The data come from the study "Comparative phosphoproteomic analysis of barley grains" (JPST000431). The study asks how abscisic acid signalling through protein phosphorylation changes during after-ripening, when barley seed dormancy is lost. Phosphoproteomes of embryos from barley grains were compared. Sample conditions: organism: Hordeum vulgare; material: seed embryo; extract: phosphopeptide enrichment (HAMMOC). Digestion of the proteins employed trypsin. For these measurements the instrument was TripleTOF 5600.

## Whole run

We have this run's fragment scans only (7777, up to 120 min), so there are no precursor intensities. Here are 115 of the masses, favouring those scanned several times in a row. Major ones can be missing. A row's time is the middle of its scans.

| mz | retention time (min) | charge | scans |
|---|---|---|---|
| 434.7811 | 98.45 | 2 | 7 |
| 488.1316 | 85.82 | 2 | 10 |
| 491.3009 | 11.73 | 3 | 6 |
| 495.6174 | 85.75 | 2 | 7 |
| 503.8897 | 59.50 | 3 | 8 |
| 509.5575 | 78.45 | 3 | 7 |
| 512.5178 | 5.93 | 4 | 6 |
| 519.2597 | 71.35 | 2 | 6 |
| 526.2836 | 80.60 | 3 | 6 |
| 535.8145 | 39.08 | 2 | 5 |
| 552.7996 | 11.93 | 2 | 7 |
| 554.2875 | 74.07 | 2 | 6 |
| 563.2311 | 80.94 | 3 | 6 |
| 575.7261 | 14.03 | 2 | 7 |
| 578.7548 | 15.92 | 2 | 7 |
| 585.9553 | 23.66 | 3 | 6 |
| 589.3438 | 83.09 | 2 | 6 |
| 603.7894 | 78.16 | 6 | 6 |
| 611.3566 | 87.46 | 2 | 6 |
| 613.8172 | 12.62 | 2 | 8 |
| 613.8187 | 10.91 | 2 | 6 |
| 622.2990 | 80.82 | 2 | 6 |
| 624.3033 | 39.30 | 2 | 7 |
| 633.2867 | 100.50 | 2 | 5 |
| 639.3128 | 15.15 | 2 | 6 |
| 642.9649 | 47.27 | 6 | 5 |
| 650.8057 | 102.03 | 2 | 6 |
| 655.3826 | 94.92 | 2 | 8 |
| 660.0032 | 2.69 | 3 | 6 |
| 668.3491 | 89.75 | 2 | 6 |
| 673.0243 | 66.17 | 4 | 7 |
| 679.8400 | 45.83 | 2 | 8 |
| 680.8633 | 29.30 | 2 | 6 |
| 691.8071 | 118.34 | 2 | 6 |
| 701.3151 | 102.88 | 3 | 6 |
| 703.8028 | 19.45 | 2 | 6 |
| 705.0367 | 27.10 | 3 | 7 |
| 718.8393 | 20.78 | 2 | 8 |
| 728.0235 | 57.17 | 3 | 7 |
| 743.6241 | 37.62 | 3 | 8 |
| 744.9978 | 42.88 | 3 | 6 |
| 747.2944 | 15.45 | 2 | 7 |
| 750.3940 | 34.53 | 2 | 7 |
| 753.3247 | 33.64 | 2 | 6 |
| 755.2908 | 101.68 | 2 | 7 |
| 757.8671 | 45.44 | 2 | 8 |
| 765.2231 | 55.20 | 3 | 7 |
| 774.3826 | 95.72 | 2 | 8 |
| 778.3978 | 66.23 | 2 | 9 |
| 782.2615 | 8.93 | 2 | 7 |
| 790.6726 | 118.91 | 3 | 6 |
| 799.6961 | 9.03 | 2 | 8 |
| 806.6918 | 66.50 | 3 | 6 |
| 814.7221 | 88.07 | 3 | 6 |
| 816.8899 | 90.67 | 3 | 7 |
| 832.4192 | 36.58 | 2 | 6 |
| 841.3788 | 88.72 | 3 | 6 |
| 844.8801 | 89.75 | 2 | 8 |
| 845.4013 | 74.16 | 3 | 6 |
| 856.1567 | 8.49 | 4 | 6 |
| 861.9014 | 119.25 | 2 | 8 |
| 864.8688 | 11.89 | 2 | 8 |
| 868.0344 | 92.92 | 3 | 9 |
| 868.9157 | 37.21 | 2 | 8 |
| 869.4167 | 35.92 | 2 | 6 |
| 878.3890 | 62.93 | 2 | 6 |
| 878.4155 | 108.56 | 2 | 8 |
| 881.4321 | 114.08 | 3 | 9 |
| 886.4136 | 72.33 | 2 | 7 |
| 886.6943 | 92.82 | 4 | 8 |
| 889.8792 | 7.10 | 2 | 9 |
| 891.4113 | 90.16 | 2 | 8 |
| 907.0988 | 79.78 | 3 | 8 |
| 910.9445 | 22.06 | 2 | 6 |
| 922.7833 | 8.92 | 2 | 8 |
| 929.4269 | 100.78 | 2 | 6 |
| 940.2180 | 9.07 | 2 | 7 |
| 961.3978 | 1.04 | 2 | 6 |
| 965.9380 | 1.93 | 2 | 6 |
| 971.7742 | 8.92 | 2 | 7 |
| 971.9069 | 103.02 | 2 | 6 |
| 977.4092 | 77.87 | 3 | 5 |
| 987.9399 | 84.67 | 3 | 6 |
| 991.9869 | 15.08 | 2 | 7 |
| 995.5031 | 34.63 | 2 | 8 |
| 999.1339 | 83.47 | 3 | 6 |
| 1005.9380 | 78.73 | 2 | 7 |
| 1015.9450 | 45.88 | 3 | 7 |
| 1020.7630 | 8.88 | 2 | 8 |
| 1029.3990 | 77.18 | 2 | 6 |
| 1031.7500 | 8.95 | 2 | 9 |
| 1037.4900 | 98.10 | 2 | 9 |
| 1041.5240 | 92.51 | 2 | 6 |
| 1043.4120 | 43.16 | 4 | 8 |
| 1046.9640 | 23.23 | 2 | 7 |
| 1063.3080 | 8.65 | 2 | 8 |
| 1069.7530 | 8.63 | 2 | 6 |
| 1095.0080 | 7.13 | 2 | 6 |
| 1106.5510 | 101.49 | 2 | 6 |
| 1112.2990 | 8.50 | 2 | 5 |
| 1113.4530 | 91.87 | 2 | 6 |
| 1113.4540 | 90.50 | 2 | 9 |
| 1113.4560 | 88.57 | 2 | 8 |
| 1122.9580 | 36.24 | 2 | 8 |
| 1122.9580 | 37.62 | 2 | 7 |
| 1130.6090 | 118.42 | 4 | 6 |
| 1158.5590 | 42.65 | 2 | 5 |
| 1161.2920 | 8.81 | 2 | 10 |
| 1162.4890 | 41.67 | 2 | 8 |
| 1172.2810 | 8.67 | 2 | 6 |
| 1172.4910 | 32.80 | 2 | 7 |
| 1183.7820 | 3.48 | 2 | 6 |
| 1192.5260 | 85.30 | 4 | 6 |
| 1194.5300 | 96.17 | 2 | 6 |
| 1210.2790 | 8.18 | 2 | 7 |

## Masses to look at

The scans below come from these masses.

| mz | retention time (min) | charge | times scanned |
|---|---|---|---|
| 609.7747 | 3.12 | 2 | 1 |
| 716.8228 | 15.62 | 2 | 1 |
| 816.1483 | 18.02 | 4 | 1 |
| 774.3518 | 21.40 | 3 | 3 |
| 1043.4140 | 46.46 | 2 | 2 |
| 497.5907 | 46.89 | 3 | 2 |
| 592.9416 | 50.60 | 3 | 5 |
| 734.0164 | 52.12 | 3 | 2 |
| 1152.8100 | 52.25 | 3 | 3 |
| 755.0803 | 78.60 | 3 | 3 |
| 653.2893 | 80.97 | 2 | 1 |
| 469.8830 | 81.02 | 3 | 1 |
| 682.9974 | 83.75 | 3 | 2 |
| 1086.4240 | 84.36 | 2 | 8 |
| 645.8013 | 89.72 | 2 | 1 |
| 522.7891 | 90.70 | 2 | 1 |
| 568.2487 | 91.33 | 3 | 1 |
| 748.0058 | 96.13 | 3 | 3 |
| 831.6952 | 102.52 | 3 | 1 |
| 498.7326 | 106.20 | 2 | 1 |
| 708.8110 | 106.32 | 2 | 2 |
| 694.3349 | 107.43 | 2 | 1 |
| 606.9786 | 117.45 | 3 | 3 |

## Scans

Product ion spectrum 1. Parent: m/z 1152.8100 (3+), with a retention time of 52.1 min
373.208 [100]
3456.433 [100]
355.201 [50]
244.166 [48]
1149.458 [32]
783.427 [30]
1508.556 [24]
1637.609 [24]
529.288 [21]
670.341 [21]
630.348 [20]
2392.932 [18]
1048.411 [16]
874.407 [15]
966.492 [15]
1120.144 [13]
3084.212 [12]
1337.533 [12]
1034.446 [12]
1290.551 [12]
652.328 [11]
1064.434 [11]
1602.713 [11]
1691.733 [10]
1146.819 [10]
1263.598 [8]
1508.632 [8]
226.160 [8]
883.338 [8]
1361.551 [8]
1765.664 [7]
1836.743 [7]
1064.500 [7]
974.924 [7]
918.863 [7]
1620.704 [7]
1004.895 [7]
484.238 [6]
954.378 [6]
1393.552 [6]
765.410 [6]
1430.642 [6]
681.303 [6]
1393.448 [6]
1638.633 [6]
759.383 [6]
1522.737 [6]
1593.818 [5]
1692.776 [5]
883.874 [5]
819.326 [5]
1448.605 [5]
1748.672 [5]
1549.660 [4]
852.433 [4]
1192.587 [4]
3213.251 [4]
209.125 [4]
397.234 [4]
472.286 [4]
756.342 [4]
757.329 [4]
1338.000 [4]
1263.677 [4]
What each peak is: y3 at 373.208, y3-H2O at 355.201, y2 at 244.166, y10 at 1149.458, b8 at 783.427, y13 at 1508.556, y14 at 1637.609, y5 at 529.288, b7 at 670.341, y6 at 630.348, y22 at 2392.932, y19 2+ at 1048.411, y8 at 874.407, b10-H3PO4 at 966.492, p-H3PO4 3+ at 1120.144, b29 at 3084.212, y9 at 1034.446, b12 at 1290.551, b7-H2O at 652.328, b16-H2O at 1602.713, b17 at 1691.733, p-H2O 3+ at 1146.819, b13-H3PO4 at 1263.598, y15 2+ at 883.338, y15 at 1765.664, y16 at 1836.743, y16 2+ at 918.863, b16 at 1620.704, y18 2+ at 1004.895, b5 at 484.238, y17 2+ at 954.378, y12 at 1393.552, b8-H2O at 765.410, b14-H2O at 1430.642, y7 at 759.383, b16-H3PO4 at 1522.737, y14 2+ at 819.326, b14 at 1448.605, y15-NH3 at 1748.672, b15 at 1549.660, b9-H3PO4 at 852.433, b12-H3PO4 at 1192.587, b30 at 3213.251, y4 at 472.286
Peptide candidates:
  APDLSSVIS[+79.9663]NPEASTAAQEDDEDC[+57.0215]DETGVEPK: 98%

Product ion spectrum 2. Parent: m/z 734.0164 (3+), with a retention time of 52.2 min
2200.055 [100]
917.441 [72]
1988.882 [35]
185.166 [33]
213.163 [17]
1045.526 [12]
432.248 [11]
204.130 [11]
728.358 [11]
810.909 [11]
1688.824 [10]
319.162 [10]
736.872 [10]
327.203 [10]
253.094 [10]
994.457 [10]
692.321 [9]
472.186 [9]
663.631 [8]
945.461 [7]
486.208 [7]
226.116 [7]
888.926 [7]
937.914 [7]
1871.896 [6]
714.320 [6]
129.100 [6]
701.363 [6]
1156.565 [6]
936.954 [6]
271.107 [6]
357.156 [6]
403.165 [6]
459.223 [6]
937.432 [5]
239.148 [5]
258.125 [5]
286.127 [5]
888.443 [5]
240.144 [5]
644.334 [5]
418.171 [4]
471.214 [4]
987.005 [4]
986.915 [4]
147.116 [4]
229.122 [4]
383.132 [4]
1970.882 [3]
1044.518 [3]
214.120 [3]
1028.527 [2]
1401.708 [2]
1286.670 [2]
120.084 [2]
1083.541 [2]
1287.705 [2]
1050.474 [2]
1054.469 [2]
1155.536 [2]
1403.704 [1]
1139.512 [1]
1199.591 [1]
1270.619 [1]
What each peak is: y8 at 917.441, a2 at 185.166, b2 at 213.163, y9 at 1045.526, y4 at 432.248, y13-NH3 2+ at 728.358, y15-H3PO4 at 1688.824, y3 at 319.162, y13 2+ at 736.872, b3 at 327.203, y17 2+ at 994.457, y6 at 692.321, y17-H3PO4 2+ at 945.461, y12 2+ at 701.363, y10-NH3 at 1156.565, y8 2+ at 459.223, y16 2+ at 937.432, y16-H3PO4 2+ at 888.443, y17-NH3 at 1970.882, VN internal at 214.120, y9-NH3 at 1028.527, y12 at 1401.708, y11 at 1286.670
Peptide candidates:
  LVNSS[+79.9663]FADLQKPQMELDGK: 65%
  LVNS[+79.9663]SFADLQKPQMELDGK: 30%
Same sequence; the site is what is uncertain.

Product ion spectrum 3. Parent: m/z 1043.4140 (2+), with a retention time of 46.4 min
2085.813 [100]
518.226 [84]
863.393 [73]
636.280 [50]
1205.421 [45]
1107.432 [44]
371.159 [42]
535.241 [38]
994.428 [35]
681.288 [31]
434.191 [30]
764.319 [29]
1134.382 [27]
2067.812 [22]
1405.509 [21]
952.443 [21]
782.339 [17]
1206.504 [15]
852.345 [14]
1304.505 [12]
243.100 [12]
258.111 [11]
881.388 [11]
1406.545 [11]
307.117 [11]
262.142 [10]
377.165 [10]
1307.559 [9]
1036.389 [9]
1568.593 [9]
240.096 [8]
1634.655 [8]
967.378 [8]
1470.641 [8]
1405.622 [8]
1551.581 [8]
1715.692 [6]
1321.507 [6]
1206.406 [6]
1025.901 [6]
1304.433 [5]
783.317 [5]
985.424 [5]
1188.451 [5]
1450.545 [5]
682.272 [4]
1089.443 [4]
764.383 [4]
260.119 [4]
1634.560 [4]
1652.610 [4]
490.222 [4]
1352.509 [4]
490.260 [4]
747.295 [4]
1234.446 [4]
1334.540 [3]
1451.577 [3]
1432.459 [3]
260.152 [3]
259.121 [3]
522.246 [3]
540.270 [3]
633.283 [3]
What each peak is: p at 2085.813, b4 at 518.226, b7-H2O at 863.393, y6 at 636.280, y11 at 1205.421, y11-H3PO4 at 1107.432, b3 at 371.159, y5 at 535.241, p-H3PO4 2+ at 994.428, b5 at 681.288, y4 at 434.191, b6-H2O at 764.319, y10 at 1134.382, y13 at 1405.509, b8 at 952.443, b6 at 782.339, y12-H3PO4 at 1206.504, y8 at 852.345, y12 at 1304.505, b2 at 243.100, b7 at 881.388, y2 at 262.142, y3 at 377.165, y13-H3PO4 at 1307.559, y10-H3PO4 at 1036.389, y14 at 1568.593, b14-H2O at 1634.655, y9 at 967.378, y14-H3PO4 at 1470.641, b13 at 1551.581, y15 at 1715.692, b11 at 1321.507, b12 at 1450.545, b14 at 1652.610, b10 at 1234.446
Peptide candidates:
  [+42.0106]-AEQFYTVAS[+79.9663]DSETTGDDK: 99%

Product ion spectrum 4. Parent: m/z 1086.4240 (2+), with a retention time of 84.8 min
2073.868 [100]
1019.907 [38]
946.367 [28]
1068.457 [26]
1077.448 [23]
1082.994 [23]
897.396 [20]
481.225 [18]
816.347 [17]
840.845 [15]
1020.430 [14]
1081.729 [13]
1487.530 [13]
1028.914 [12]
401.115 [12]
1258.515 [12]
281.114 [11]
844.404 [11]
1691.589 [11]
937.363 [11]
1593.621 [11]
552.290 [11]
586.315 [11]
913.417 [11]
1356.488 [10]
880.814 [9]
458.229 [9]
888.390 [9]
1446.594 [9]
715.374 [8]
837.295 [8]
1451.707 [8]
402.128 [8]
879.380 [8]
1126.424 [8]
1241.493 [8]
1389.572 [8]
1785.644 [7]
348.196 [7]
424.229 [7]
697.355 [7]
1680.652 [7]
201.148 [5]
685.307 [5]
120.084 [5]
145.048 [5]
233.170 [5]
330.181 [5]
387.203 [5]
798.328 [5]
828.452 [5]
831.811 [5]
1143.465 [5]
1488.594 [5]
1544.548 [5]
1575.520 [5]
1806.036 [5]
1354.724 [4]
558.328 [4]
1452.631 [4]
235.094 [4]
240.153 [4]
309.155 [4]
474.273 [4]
What each peak is: b17 2+ at 1019.907, b16 2+ at 946.367, b16-H3PO4 2+ at 897.396, y4 at 481.225, y7 at 816.347, b15-H3PO4 2+ at 840.845, b12 at 1487.530, b11-H3PO4 at 1258.515, y2 at 281.114, b7 at 844.404, b14 at 1691.589, b16-H2O 2+ at 937.363, b14-H3PO4 at 1593.621, b5 at 586.315, b8-H3PO4 at 913.417, b11 at 1356.488, b15-H2O 2+ at 880.814, b4 at 458.229, b13-H3PO4 at 1446.594, b6 at 715.374, b14-H2O 2+ at 837.295, b9 at 1126.424, b12-H3PO4 at 1389.572, y15 at 1785.644, b6-H2O at 697.355, b15-H3PO4 at 1680.652, y6 at 685.307, immonium F at 120.084, b10-H3PO4 at 1143.465, b13 at 1544.548, a5 at 558.328
Peptide candidates:
  KEEAKEES[+79.9663]DDDMGFSLFD: 99%

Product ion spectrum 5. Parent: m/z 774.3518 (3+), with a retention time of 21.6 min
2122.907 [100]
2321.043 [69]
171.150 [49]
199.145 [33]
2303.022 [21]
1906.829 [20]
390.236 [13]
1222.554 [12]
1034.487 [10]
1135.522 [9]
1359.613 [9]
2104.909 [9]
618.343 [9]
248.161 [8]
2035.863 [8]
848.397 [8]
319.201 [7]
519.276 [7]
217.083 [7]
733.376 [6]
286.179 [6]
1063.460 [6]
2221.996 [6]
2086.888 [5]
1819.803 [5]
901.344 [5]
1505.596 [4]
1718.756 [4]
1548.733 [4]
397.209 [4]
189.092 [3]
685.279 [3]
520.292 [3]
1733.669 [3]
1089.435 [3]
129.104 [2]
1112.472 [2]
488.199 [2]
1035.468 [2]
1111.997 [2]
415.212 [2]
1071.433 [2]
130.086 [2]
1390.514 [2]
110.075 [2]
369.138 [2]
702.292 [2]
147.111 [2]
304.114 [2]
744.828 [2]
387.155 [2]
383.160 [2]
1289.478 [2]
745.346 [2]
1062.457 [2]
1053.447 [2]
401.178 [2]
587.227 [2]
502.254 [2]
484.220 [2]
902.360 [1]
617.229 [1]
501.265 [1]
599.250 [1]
What each peak is: y19 at 2122.907, p at 2321.043, a2 at 171.150, b2 at 199.145, y17 at 1906.829, y4 at 390.236, y11 at 1222.554, y9 at 1034.487, y10 at 1135.522, y12 at 1359.613, y19-H2O at 2104.909, y6 at 618.343, y2 at 248.161, y18 at 2035.863, y8 at 848.397, y3 at 319.201, y5 at 519.276, SE internal at 217.083, y7 at 733.376, b3 at 286.179, y20 at 2221.996, y16 at 1819.803, y15 at 1718.756, b4-H2O at 397.209, b4 at 415.212, y1-NH3 at 130.086, y1 at 147.111, SES internal at 304.114, y13 2+ at 744.828, y19-NH3 2+ at 1053.447, b5 at 502.254, y5-H2O at 501.265
Peptide candidates:
  VVSESTTEEHSTWDDVEAATK: 99%

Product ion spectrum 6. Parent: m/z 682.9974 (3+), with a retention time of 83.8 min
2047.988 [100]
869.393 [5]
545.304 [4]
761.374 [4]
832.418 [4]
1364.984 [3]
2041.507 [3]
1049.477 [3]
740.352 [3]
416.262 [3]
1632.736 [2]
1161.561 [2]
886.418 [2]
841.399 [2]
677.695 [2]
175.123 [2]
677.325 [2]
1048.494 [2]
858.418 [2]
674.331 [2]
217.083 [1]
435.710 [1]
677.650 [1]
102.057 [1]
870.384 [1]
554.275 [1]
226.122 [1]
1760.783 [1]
What each peak is: b8-NH3 at 869.393, y4 at 545.304, y6 at 761.374, y7 at 832.418, b7-NH3 at 740.352, y3 at 416.262, y10 at 1161.561, b8 at 886.418, p-NH3 3+ at 677.325, y9 at 1048.494, a8 at 858.418, y12 2+ at 674.331, immonium E at 102.057, b5-NH3 at 554.275
Peptide candidates:
  RNSRGEGEISEASEEQIR: 90%

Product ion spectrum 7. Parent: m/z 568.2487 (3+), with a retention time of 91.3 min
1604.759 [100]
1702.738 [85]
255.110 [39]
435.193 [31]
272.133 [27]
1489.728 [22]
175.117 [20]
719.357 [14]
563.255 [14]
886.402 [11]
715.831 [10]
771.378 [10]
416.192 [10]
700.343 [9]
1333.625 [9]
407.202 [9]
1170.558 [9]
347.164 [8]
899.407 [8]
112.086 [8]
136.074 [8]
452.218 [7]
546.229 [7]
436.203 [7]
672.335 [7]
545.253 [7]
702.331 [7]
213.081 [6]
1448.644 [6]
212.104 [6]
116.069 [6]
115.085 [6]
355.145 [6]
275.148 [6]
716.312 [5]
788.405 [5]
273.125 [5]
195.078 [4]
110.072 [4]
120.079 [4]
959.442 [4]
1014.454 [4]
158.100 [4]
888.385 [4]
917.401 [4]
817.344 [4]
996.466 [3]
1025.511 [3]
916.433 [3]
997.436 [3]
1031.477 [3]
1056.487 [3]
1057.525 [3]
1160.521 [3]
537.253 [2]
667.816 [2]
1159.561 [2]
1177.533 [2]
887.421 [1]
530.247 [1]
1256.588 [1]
What each peak is: p at 1702.738, b2-NH3 at 255.110, b3 at 435.193, b2 at 272.133, y13-H3PO4 at 1489.728, y1 at 175.117, y6-H3PO4 at 719.357, y5-H3PO4 at 563.255, b8 at 886.402, b13-H3PO4 2+ at 715.831, b7 at 771.378, y4-H3PO4 at 416.192, b6 at 700.343, y12-H3PO4 at 1333.625, a3 at 407.202, y11-H3PO4 at 1170.558, y3 at 347.164, immonium R-NH3 at 112.086, immonium Y at 136.074, y12 2+ at 716.312, y2-NH3 at 273.125, immonium F at 120.079, y6 at 817.344, y10-H3PO4 2+ at 537.253
Peptide candidates:
  DRYPPAADRFS[+79.9663]GDR: 99%

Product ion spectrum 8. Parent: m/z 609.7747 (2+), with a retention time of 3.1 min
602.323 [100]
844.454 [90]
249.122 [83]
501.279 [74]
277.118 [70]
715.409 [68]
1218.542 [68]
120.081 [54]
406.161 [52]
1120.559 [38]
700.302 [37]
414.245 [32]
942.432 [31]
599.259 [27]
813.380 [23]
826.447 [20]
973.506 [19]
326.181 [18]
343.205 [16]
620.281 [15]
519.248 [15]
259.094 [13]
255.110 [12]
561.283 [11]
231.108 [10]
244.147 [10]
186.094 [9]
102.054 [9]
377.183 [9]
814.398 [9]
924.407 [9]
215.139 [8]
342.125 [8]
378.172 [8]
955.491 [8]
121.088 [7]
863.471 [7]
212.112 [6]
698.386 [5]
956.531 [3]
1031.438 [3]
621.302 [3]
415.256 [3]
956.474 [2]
What each peak is: y6-H3PO4 at 602.323, y8-H3PO4 at 844.454, a2 at 249.122, y5-H3PO4 at 501.279, b2 at 277.118, y7-H3PO4 at 715.409, p at 1218.542, immonium F at 120.081, b3 at 406.161, y6 at 700.302, y4-H3PO4 at 414.245, y8 at 942.432, y5 at 599.259, y7 at 813.380, y9-H3PO4 at 973.506, y3-H3PO4 at 343.205, b5 at 620.281, b4 at 519.248, EE internal at 259.094, immonium E at 102.054, y8-H2O at 924.407, LT internal at 215.139, a3 at 378.172
Peptide candidates:
  FEELTSAVS[+79.9663]R: 99%

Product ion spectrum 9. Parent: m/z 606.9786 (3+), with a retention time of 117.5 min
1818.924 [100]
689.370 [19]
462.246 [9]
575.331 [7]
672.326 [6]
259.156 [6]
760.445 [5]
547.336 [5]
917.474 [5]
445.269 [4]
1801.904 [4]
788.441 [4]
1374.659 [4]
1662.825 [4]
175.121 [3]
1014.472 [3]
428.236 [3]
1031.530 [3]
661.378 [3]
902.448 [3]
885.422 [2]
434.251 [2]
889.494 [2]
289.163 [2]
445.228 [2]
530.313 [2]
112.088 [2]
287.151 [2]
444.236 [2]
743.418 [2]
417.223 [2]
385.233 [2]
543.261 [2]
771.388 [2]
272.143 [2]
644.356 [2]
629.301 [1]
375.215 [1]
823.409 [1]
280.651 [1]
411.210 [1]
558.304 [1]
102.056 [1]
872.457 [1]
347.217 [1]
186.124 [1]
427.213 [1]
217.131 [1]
What each peak is: p at 1818.924, b6 at 689.370, b4 at 462.246, b5 at 575.331, a7 at 760.445, a5 at 547.336, b8 at 917.474, y3 at 445.269, b7 at 788.441, b12 at 1374.659, y14 at 1662.825, y1 at 175.121, y8-NH3 at 1014.472, y3-NH3 at 428.236, b9 at 1031.530, a6 at 661.378, y7 at 902.448, y7-NH3 at 885.422, a4 at 434.251, a8 at 889.494, b4-NH3 at 445.228, immonium R-NH3 at 112.088, b2-NH3 at 287.151, b4-H2O at 444.236, y4-NH3 at 543.261, y6-NH3 at 771.388, b3 at 375.215, y14-NH3 2+ at 823.409, y4 2+ at 280.651, b5-NH3 at 558.304, immonium E at 102.056, a3 at 347.217
Peptide candidates:
  RFASINVENVEDNRR: 99%

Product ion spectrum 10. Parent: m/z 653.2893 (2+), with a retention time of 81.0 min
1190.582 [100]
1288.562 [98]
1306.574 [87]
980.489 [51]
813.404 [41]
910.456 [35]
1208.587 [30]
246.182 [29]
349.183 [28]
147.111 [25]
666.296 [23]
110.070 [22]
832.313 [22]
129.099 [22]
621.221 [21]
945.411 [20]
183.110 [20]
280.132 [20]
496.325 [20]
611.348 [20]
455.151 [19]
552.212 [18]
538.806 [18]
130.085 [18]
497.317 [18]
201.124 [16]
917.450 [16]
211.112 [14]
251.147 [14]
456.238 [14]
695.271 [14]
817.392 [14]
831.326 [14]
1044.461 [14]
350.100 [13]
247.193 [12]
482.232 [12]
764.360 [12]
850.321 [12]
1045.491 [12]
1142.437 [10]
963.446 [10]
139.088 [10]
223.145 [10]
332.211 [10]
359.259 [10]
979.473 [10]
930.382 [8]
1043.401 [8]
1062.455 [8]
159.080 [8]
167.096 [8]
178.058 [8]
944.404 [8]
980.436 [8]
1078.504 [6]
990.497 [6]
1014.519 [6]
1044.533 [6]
What each peak is: y7 at 813.404, y8 at 910.456, y2 at 246.182, y1 at 147.111, immonium H at 110.070, y4 at 496.325, y5 at 611.348, SDDH internal at 455.151, y1-NH3 at 130.085, a2 at 201.124, b5-H3PO4 at 482.232, y3 at 359.259, y9-H3PO4 at 979.473
Peptide candidates:
  EVS[+79.9663]PSDDHLVK: 99%

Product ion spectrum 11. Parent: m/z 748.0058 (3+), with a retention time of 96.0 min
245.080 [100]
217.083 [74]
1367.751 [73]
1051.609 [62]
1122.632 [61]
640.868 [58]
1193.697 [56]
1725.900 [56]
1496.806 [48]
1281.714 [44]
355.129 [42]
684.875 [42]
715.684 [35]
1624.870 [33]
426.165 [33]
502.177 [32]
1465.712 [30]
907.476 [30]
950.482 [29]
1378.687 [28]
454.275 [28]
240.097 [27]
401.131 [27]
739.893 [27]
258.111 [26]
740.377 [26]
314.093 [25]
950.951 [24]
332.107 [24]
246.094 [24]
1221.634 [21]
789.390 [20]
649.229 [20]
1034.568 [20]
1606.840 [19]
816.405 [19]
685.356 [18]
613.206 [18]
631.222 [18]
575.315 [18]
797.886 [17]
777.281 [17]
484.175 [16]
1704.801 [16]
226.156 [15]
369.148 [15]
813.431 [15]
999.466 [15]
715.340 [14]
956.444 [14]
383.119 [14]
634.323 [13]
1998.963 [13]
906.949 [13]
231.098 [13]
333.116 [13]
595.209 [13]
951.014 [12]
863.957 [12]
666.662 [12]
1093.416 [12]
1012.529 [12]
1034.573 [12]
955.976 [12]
What each peak is: b2 at 245.080, a2 at 217.083, y14-H3PO4 at 1367.751, y10-H3PO4 at 1051.609, y11-H3PO4 at 1122.632, y13-H3PO4 2+ at 640.868, y12-H3PO4 at 1193.697, y17-H3PO4 at 1725.900, y16-H3PO4 at 1624.870, b5-H2O at 502.177, y14 at 1465.712, y19-H3PO4 2+ at 950.482, y13 at 1378.687, y4-H3PO4 at 454.275, b4-H2O at 401.131, b3-H2O at 314.093, b19 2+ at 950.951, b3 at 332.107, b6 at 649.229, b6-H2O at 631.222, b7 at 777.281, y16-H2O at 1704.801, y19 2+ at 999.466, p-H3PO4 3+ at 715.340, y18-H3PO4 2+ at 906.949, TE internal at 231.098, b11 at 1093.416
Peptide candidates:
  DESSTEQSSAAPTGSVRPLS[+79.9663]R: 75%
  DESSTEQSSAAPTGS[+79.9663]VRPLSR: 10%
  DESSTEQSSAAPT[+79.9663]GSVRPLSR: 10%
Same sequence; the site is what is uncertain.

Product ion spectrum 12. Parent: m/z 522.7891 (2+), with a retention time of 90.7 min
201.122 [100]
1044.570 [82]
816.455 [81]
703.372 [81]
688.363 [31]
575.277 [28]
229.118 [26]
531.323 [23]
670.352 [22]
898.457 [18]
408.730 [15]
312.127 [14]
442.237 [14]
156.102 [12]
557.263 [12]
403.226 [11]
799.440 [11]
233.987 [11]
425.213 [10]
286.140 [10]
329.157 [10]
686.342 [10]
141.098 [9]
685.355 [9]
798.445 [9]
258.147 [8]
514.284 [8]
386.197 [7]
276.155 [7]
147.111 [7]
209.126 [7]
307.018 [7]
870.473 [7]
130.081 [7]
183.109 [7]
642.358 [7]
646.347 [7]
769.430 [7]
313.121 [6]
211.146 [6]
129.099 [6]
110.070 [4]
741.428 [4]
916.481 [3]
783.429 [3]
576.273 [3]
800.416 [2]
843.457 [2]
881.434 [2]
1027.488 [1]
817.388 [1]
What each peak is: a2 at 201.122, p at 1044.570, y7 at 816.455, y6 at 703.372, b2 at 229.118, y4 at 531.323, b6 at 670.352, b8 at 898.457, y7 2+ at 408.730, LGDR internal at 442.237, y7-NH3 at 799.440, LGD internal at 286.140, GDR internal at 329.157, y6-NH3 at 686.342, y6-H2O at 685.355, y7-H2O at 798.445, y2-H2O at 258.147, y2 at 276.155, y1 at 147.111, a6 at 642.358, y5 at 646.347, b7 at 769.430, a7 at 741.428, b8-NH3 at 881.434
Peptide candidates:
  DILGDRVEK: 99%

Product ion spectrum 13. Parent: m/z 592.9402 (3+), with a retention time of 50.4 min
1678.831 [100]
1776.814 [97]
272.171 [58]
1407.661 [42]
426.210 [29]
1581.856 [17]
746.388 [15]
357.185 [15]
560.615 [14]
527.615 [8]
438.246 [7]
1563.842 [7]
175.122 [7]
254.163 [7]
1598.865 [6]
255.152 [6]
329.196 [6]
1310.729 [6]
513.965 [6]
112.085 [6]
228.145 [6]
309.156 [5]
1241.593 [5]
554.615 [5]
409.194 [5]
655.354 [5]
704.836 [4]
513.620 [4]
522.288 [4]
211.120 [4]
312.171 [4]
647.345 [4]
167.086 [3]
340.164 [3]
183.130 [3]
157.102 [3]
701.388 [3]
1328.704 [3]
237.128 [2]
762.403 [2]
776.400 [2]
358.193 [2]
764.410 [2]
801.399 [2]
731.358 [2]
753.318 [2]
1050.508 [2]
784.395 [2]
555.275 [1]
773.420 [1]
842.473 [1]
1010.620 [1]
What each peak is: p at 1776.814, y2 at 272.171, b12-H3PO4 at 1407.661, b4-H3PO4 at 426.210, y7-H3PO4 at 746.388, b3 at 357.185, y4-H3PO4 at 438.246, y1 at 175.122, y2-H2O at 254.163, a3 at 329.196, b2 at 228.145, PPN internal at 309.156, b10 at 1241.593, b2-NH3 at 211.120, b3-NH3 at 340.164, b12 2+ at 753.318, b9-H2O 2+ at 555.275
Peptide candidates:
  RAES[+79.9663]PRRPPNPS[+79.9663]PR: 99%

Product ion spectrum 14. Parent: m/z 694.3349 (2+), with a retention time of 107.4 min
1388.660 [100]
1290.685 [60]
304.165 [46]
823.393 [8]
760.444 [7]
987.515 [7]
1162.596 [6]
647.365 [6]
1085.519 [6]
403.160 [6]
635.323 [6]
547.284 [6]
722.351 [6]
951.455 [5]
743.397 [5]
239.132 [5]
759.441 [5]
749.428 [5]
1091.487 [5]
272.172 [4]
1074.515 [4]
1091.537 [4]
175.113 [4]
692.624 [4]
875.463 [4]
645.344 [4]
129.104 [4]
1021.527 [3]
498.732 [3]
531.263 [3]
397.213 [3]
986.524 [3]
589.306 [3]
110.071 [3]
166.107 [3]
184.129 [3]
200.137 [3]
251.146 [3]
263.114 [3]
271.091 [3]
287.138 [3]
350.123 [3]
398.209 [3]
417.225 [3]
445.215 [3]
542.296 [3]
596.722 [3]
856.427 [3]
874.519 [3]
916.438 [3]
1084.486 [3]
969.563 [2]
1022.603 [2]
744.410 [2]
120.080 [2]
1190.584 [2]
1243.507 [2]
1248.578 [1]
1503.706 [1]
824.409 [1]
What each peak is: y2 at 304.165, y4 at 547.284, b8-H2O at 951.455, b7-H3PO4 at 743.397, y6 at 759.441, p-H3PO4 2+ at 645.344, y8 at 1021.527, b5-H3PO4 at 531.263, b9-H3PO4 at 986.524, b2 at 200.137, y2-NH3 at 287.138, b9 at 1084.486, immonium F at 120.080
Peptide candidates:
  KAS[+79.9663]FDLVKDER: 99%

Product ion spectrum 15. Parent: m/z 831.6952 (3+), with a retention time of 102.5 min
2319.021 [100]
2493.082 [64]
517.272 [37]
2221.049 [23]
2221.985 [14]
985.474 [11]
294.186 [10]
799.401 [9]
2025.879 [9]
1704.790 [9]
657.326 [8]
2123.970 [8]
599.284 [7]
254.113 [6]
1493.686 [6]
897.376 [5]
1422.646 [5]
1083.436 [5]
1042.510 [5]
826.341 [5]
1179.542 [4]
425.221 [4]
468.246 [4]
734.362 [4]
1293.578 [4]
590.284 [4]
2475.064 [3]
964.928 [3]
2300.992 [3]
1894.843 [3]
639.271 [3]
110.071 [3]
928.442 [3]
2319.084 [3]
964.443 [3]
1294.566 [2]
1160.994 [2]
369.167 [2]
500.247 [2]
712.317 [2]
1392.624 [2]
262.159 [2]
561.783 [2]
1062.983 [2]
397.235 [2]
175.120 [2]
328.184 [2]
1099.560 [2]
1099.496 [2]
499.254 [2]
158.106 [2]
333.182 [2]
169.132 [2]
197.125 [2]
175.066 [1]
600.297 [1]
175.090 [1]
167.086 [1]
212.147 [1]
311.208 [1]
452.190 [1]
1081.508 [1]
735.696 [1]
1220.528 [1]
What each peak is: y23 at 2319.021, p at 2493.082, y5 at 517.272, y23-H3PO4 at 2221.049, y22 at 2221.985, y11-H3PO4 at 985.474, y9-H3PO4 at 799.401, y7-H3PO4 at 657.326, y22-H3PO4 at 2123.970, b6 at 599.284, b3-H2O at 254.113, y9 at 897.376, y11 at 1083.436, y8 at 826.341, y13-H3PO4 at 1179.542, PPVM internal at 425.221, b5 at 468.246, y13-H3PO4 2+ at 590.284, b24-H2O at 2300.992, y13 2+ at 639.271, immonium H at 110.071, y10-H3PO4 at 928.442, y20-H3PO4 2+ at 964.443, y14-H3PO4 at 1294.566, y5-NH3 at 500.247, b14-H2O at 1392.624, y1 at 175.120, y5-H2O at 499.254, y3 at 333.182, y12 at 1220.528
Peptide candidates:
  SSPPVMTTNSVDGHGEAAAS[+79.9663]PSASR: 99%

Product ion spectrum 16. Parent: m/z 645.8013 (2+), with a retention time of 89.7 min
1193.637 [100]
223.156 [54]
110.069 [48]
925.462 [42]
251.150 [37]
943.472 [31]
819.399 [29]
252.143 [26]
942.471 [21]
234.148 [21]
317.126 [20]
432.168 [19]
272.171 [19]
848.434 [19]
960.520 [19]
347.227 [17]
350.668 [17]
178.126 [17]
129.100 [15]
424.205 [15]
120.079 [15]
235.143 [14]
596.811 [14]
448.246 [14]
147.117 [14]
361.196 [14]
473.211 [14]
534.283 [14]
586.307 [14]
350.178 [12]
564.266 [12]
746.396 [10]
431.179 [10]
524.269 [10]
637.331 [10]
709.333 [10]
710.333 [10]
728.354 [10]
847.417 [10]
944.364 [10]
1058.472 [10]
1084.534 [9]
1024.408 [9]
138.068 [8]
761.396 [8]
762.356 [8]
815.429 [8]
What each peak is: a2 at 223.156, immonium H at 110.069, b2 at 251.150, y8-H3PO4 at 942.471, y2 at 234.148, y3 at 347.227, immonium F at 120.079, p-H3PO4 2+ at 596.811, b3-H2O at 361.196, b7 at 944.364
Peptide candidates:
  HIQS[+79.9663]HNFLSK: 90%

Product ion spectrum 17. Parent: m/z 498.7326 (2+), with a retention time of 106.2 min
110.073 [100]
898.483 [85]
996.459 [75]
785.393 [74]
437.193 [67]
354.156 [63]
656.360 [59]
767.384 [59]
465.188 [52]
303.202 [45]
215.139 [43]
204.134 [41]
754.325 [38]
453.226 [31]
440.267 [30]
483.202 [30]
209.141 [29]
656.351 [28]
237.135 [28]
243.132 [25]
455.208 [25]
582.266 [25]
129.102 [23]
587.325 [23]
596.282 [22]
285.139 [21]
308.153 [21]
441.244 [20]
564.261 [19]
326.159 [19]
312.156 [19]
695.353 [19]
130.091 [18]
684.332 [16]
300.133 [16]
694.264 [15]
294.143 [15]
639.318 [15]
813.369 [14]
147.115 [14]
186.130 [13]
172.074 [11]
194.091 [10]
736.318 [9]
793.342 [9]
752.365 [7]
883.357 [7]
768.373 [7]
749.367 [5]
What each peak is: immonium H at 110.073, p at 996.459, y7-H3PO4 at 785.393, y3 at 303.202, a2 at 215.139, y2 at 204.134, y6 at 754.325, y4 at 440.267, y6-H3PO4 at 656.351, b2 at 243.132, y1-H2O at 129.102, y5 at 587.325, b5-H3PO4 at 596.282, b3-H3PO4 at 312.156, b6-H3PO4 at 695.353, b5 at 694.264, y1 at 147.115, y6-H2O at 736.318, b6 at 793.342, b7-H3PO4 at 752.365, y7 at 883.357
Peptide candidates:
  LES[+79.9663]FHVGK: 99%

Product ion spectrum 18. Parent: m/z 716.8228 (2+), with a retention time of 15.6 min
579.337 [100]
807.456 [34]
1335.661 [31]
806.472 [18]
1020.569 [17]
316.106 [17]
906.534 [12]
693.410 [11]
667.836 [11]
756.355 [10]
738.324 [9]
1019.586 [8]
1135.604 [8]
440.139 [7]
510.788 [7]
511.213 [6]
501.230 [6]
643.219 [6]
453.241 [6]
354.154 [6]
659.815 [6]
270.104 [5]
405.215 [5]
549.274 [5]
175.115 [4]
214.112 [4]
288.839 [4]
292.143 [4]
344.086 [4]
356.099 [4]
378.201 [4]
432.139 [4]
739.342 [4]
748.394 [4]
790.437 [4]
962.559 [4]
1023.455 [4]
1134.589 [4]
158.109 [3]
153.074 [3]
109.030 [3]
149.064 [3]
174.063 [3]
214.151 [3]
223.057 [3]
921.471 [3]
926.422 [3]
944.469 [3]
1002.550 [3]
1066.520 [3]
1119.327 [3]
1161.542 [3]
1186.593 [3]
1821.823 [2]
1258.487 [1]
What each peak is: y5 at 579.337, y7 at 806.472, p-H3PO4 2+ at 667.836, y10 at 1019.586, PGH internal at 292.143, y9 at 962.559, y11 at 1134.589, y10-NH3 at 1002.550
Peptide candidates:
  S[+79.9663]MDGGVNLPGHLR: 90%

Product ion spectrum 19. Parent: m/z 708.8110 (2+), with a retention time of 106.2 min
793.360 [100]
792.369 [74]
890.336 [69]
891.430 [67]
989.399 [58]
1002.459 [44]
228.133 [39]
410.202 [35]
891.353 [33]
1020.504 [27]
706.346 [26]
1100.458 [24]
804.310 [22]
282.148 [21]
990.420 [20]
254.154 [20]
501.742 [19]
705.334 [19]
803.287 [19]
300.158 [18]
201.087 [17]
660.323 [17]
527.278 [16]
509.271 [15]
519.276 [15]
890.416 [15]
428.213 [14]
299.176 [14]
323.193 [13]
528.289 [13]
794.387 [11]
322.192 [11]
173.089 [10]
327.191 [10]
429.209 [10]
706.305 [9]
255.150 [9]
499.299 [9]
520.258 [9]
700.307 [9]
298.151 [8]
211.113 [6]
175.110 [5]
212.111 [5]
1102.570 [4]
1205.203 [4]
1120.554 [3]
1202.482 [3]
What each peak is: y7-H3PO4 at 792.369, y7 at 890.336, y8-H3PO4 at 891.430, y8 at 989.399, VQ internal at 228.133, b4-H2O at 410.202, y9-NH3 at 1100.458, b3-H2O at 282.148, y6-H3PO4 at 705.334, b3 at 300.158, b2 at 201.087, b5 at 527.278, b5-H2O at 509.271, y4-H3PO4 at 519.276, b4 at 428.213, y2 at 322.192, a2 at 173.089, p-NH3 2+ at 700.307
Peptide candidates:
  EAVQVSGEQS[+79.9663]FR: 98%

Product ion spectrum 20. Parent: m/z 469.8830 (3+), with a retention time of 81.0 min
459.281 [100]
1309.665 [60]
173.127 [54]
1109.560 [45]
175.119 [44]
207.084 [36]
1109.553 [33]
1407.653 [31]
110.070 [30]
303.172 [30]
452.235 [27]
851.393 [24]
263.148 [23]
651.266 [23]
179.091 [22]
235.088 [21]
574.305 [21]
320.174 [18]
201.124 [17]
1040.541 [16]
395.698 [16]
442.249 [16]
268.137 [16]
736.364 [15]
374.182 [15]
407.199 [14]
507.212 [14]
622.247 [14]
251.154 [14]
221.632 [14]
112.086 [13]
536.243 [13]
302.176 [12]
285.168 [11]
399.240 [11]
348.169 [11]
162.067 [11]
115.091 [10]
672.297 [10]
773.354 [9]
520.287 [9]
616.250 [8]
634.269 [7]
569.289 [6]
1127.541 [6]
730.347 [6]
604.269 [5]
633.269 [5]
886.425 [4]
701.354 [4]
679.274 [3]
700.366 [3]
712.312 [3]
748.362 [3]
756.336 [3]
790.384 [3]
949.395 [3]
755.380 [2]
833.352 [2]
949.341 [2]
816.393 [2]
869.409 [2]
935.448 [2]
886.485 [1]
What each peak is: y3 at 459.281, a2 at 173.127, y1 at 175.119, y9-H3PO4 at 1109.553, p at 1407.653, immonium H at 110.070, y7 2+ at 452.235, b8-H3PO4 at 851.393, y4 at 574.305, b2 at 201.124, y8 at 1040.541, y6 2+ at 395.698, y3-NH3 at 442.249, b7-H3PO4 at 736.364, b4-H3PO4 at 407.199, HL internal at 251.154, y3-NH3 2+ at 221.632, QR internal at 285.168, y5-NH3 at 672.297, y6-NH3 at 773.354, b5-H3PO4 at 520.287, y9 2+ at 604.269, y7-NH3 at 886.425, y6 at 790.384
Peptide candidates:
  SLS[+79.9663]HLTDDQRR: 99%

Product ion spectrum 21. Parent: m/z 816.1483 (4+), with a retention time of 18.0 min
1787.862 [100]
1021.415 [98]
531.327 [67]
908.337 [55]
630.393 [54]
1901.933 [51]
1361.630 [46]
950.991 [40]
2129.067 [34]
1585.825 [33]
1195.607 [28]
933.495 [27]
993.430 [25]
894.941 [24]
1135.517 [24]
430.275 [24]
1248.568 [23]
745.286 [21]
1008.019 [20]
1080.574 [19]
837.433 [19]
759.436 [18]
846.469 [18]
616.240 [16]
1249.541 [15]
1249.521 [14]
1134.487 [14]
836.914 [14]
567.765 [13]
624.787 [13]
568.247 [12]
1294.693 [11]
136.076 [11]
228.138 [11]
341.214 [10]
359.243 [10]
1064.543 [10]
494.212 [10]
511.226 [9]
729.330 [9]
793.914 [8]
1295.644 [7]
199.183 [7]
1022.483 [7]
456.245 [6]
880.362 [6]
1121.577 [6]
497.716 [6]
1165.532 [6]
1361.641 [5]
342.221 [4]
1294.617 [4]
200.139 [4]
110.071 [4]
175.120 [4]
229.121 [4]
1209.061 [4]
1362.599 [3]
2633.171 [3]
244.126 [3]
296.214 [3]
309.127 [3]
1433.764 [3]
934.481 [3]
What each peak is: y17 at 1787.862, b9 at 1021.415, y5 at 531.327, b8 at 908.337, y6 at 630.393, b12 at 1361.630, y18 2+ at 950.991, y15 at 1585.825, y11 at 1195.607, y9 at 933.495, a9 at 993.430, y4 at 430.275, b11 at 1248.568, b7 at 745.286, y10 at 1080.574, y7 at 759.436, y8 at 846.469, b6 at 616.240, b10 at 1134.487, y16 2+ at 836.914, b10 2+ at 567.765, b11 2+ at 624.787, immonium Y at 136.076, IN internal at 228.138, y3 at 359.243, y20 2+ at 1064.543, NLID internal at 456.245, IN-CO internal at 200.139, immonium H at 110.071, y1 at 175.120, ID internal at 229.121
Peptide candidates:
  GDRDGDEYLINLIDSPGHVDFSSEVTAALR: 99%

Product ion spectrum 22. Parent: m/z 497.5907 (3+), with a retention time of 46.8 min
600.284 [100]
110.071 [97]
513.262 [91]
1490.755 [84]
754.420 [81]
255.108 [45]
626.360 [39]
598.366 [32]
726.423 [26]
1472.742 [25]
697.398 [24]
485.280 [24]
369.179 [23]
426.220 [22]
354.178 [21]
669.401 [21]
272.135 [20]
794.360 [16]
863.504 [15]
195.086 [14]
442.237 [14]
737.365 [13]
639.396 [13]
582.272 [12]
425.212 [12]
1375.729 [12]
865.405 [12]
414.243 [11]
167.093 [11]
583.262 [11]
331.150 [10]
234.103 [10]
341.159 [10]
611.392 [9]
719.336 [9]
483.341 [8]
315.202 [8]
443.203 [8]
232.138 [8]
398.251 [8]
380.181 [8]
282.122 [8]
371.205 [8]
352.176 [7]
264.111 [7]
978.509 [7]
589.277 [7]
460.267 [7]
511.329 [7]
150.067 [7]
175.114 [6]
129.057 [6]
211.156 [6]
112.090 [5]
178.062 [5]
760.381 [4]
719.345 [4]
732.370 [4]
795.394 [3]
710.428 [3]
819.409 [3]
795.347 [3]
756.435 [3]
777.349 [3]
What each peak is: y6 at 600.284, immonium H at 110.071, p at 1490.755, b8 at 754.420, b2-NH3 at 255.108, b6 at 626.360, a6 at 598.366, a8 at 726.423, b7 at 697.398, y7 2+ at 369.179, y4 at 426.220, b3-NH3 at 354.178, a7 at 669.401, b2 at 272.135, y8 at 794.360, GH internal at 195.086, b4 at 442.237, y6-H2O at 582.272, b4-NH3 at 425.212, y14 at 1375.729, y9 at 865.405, a4 at 414.243, GH-CO internal at 167.093, y6-NH3 at 583.262, y7-H2O at 719.336, y2 at 232.138, RVAA internal at 398.251, b3 at 371.205, y3-NH3 at 352.176, b10 at 978.509
Peptide candidates:
  DRVAALAGHSSGHGR: 99%

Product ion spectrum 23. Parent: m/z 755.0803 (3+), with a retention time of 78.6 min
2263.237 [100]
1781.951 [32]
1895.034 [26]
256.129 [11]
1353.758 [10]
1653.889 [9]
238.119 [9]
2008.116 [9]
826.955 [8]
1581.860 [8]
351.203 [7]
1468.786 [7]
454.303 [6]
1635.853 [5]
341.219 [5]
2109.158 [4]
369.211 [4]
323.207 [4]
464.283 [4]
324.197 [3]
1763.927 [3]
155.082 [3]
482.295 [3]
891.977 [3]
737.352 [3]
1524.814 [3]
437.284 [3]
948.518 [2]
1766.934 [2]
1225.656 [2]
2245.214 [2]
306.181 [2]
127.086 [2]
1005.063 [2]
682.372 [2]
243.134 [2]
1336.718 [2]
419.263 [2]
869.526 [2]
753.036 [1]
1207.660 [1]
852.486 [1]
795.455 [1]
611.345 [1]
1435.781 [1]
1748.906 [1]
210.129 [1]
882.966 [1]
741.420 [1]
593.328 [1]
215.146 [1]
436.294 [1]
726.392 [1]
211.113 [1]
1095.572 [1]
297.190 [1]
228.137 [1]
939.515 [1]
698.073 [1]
What each peak is: p at 2263.237, b18 at 1895.034, b3 at 256.129, b3-H2O at 238.119, y18 at 2008.116, y15 2+ at 826.955, y15-NH3 at 1635.853, y14 at 1524.814, b17 at 1766.934, b6 at 611.345, b6-H2O at 593.328, a3 at 228.137
Peptide candidates:
  [+42.0106]-GGVELLQRGRPGGPRHGQPPR: 90%

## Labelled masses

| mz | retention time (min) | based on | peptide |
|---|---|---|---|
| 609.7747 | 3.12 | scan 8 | FEELTSAVS[+79.9663]R |
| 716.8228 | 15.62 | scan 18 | S[+79.9663]MDGGVNLPGHLR |
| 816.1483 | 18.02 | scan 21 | GDRDGDEYLINLIDSPGHVDFSSEVTAALR |
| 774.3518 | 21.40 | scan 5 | VVSESTTEEHSTWDDVEAATK |
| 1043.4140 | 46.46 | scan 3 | [+42.0106]-AEQFYTVAS[+79.9663]DSETTGDDK |
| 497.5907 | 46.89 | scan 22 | DRVAALAGHSSGHGR |
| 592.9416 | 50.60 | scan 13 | RAES[+79.9663]PRRPPNPS[+79.9663]PR |
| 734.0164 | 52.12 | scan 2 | LVNSS[+79.9663]FADLQKPQMELDGK (site uncertain) |
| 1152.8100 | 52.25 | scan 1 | APDLSSVIS[+79.9663]NPEASTAAQEDDEDC[+57.0215]DETGVEPK |
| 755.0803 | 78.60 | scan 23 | [+42.0106]-GGVELLQRGRPGGPRHGQPPR |
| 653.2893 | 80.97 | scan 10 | EVS[+79.9663]PSDDHLVK |
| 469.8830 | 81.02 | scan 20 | SLS[+79.9663]HLTDDQRR |
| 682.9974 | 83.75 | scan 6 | RNSRGEGEISEASEEQIR |
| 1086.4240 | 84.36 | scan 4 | KEEAKEES[+79.9663]DDDMGFSLFD |
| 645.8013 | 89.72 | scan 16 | HIQS[+79.9663]HNFLSK |
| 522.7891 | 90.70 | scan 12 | DILGDRVEK |
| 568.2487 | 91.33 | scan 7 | DRYPPAADRFS[+79.9663]GDR |
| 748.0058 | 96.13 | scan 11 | DESSTEQSSAAPTGSVRPLS[+79.9663]R (site uncertain) |
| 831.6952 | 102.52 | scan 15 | SSPPVMTTNSVDGHGEAAAS[+79.9663]PSASR |
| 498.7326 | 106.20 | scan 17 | LES[+79.9663]FHVGK |
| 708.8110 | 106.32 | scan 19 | EAVQVSGEQS[+79.9663]FR |
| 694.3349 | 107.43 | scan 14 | KAS[+79.9663]FDLVKDER |
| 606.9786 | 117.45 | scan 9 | RFASINVENVEDNRR |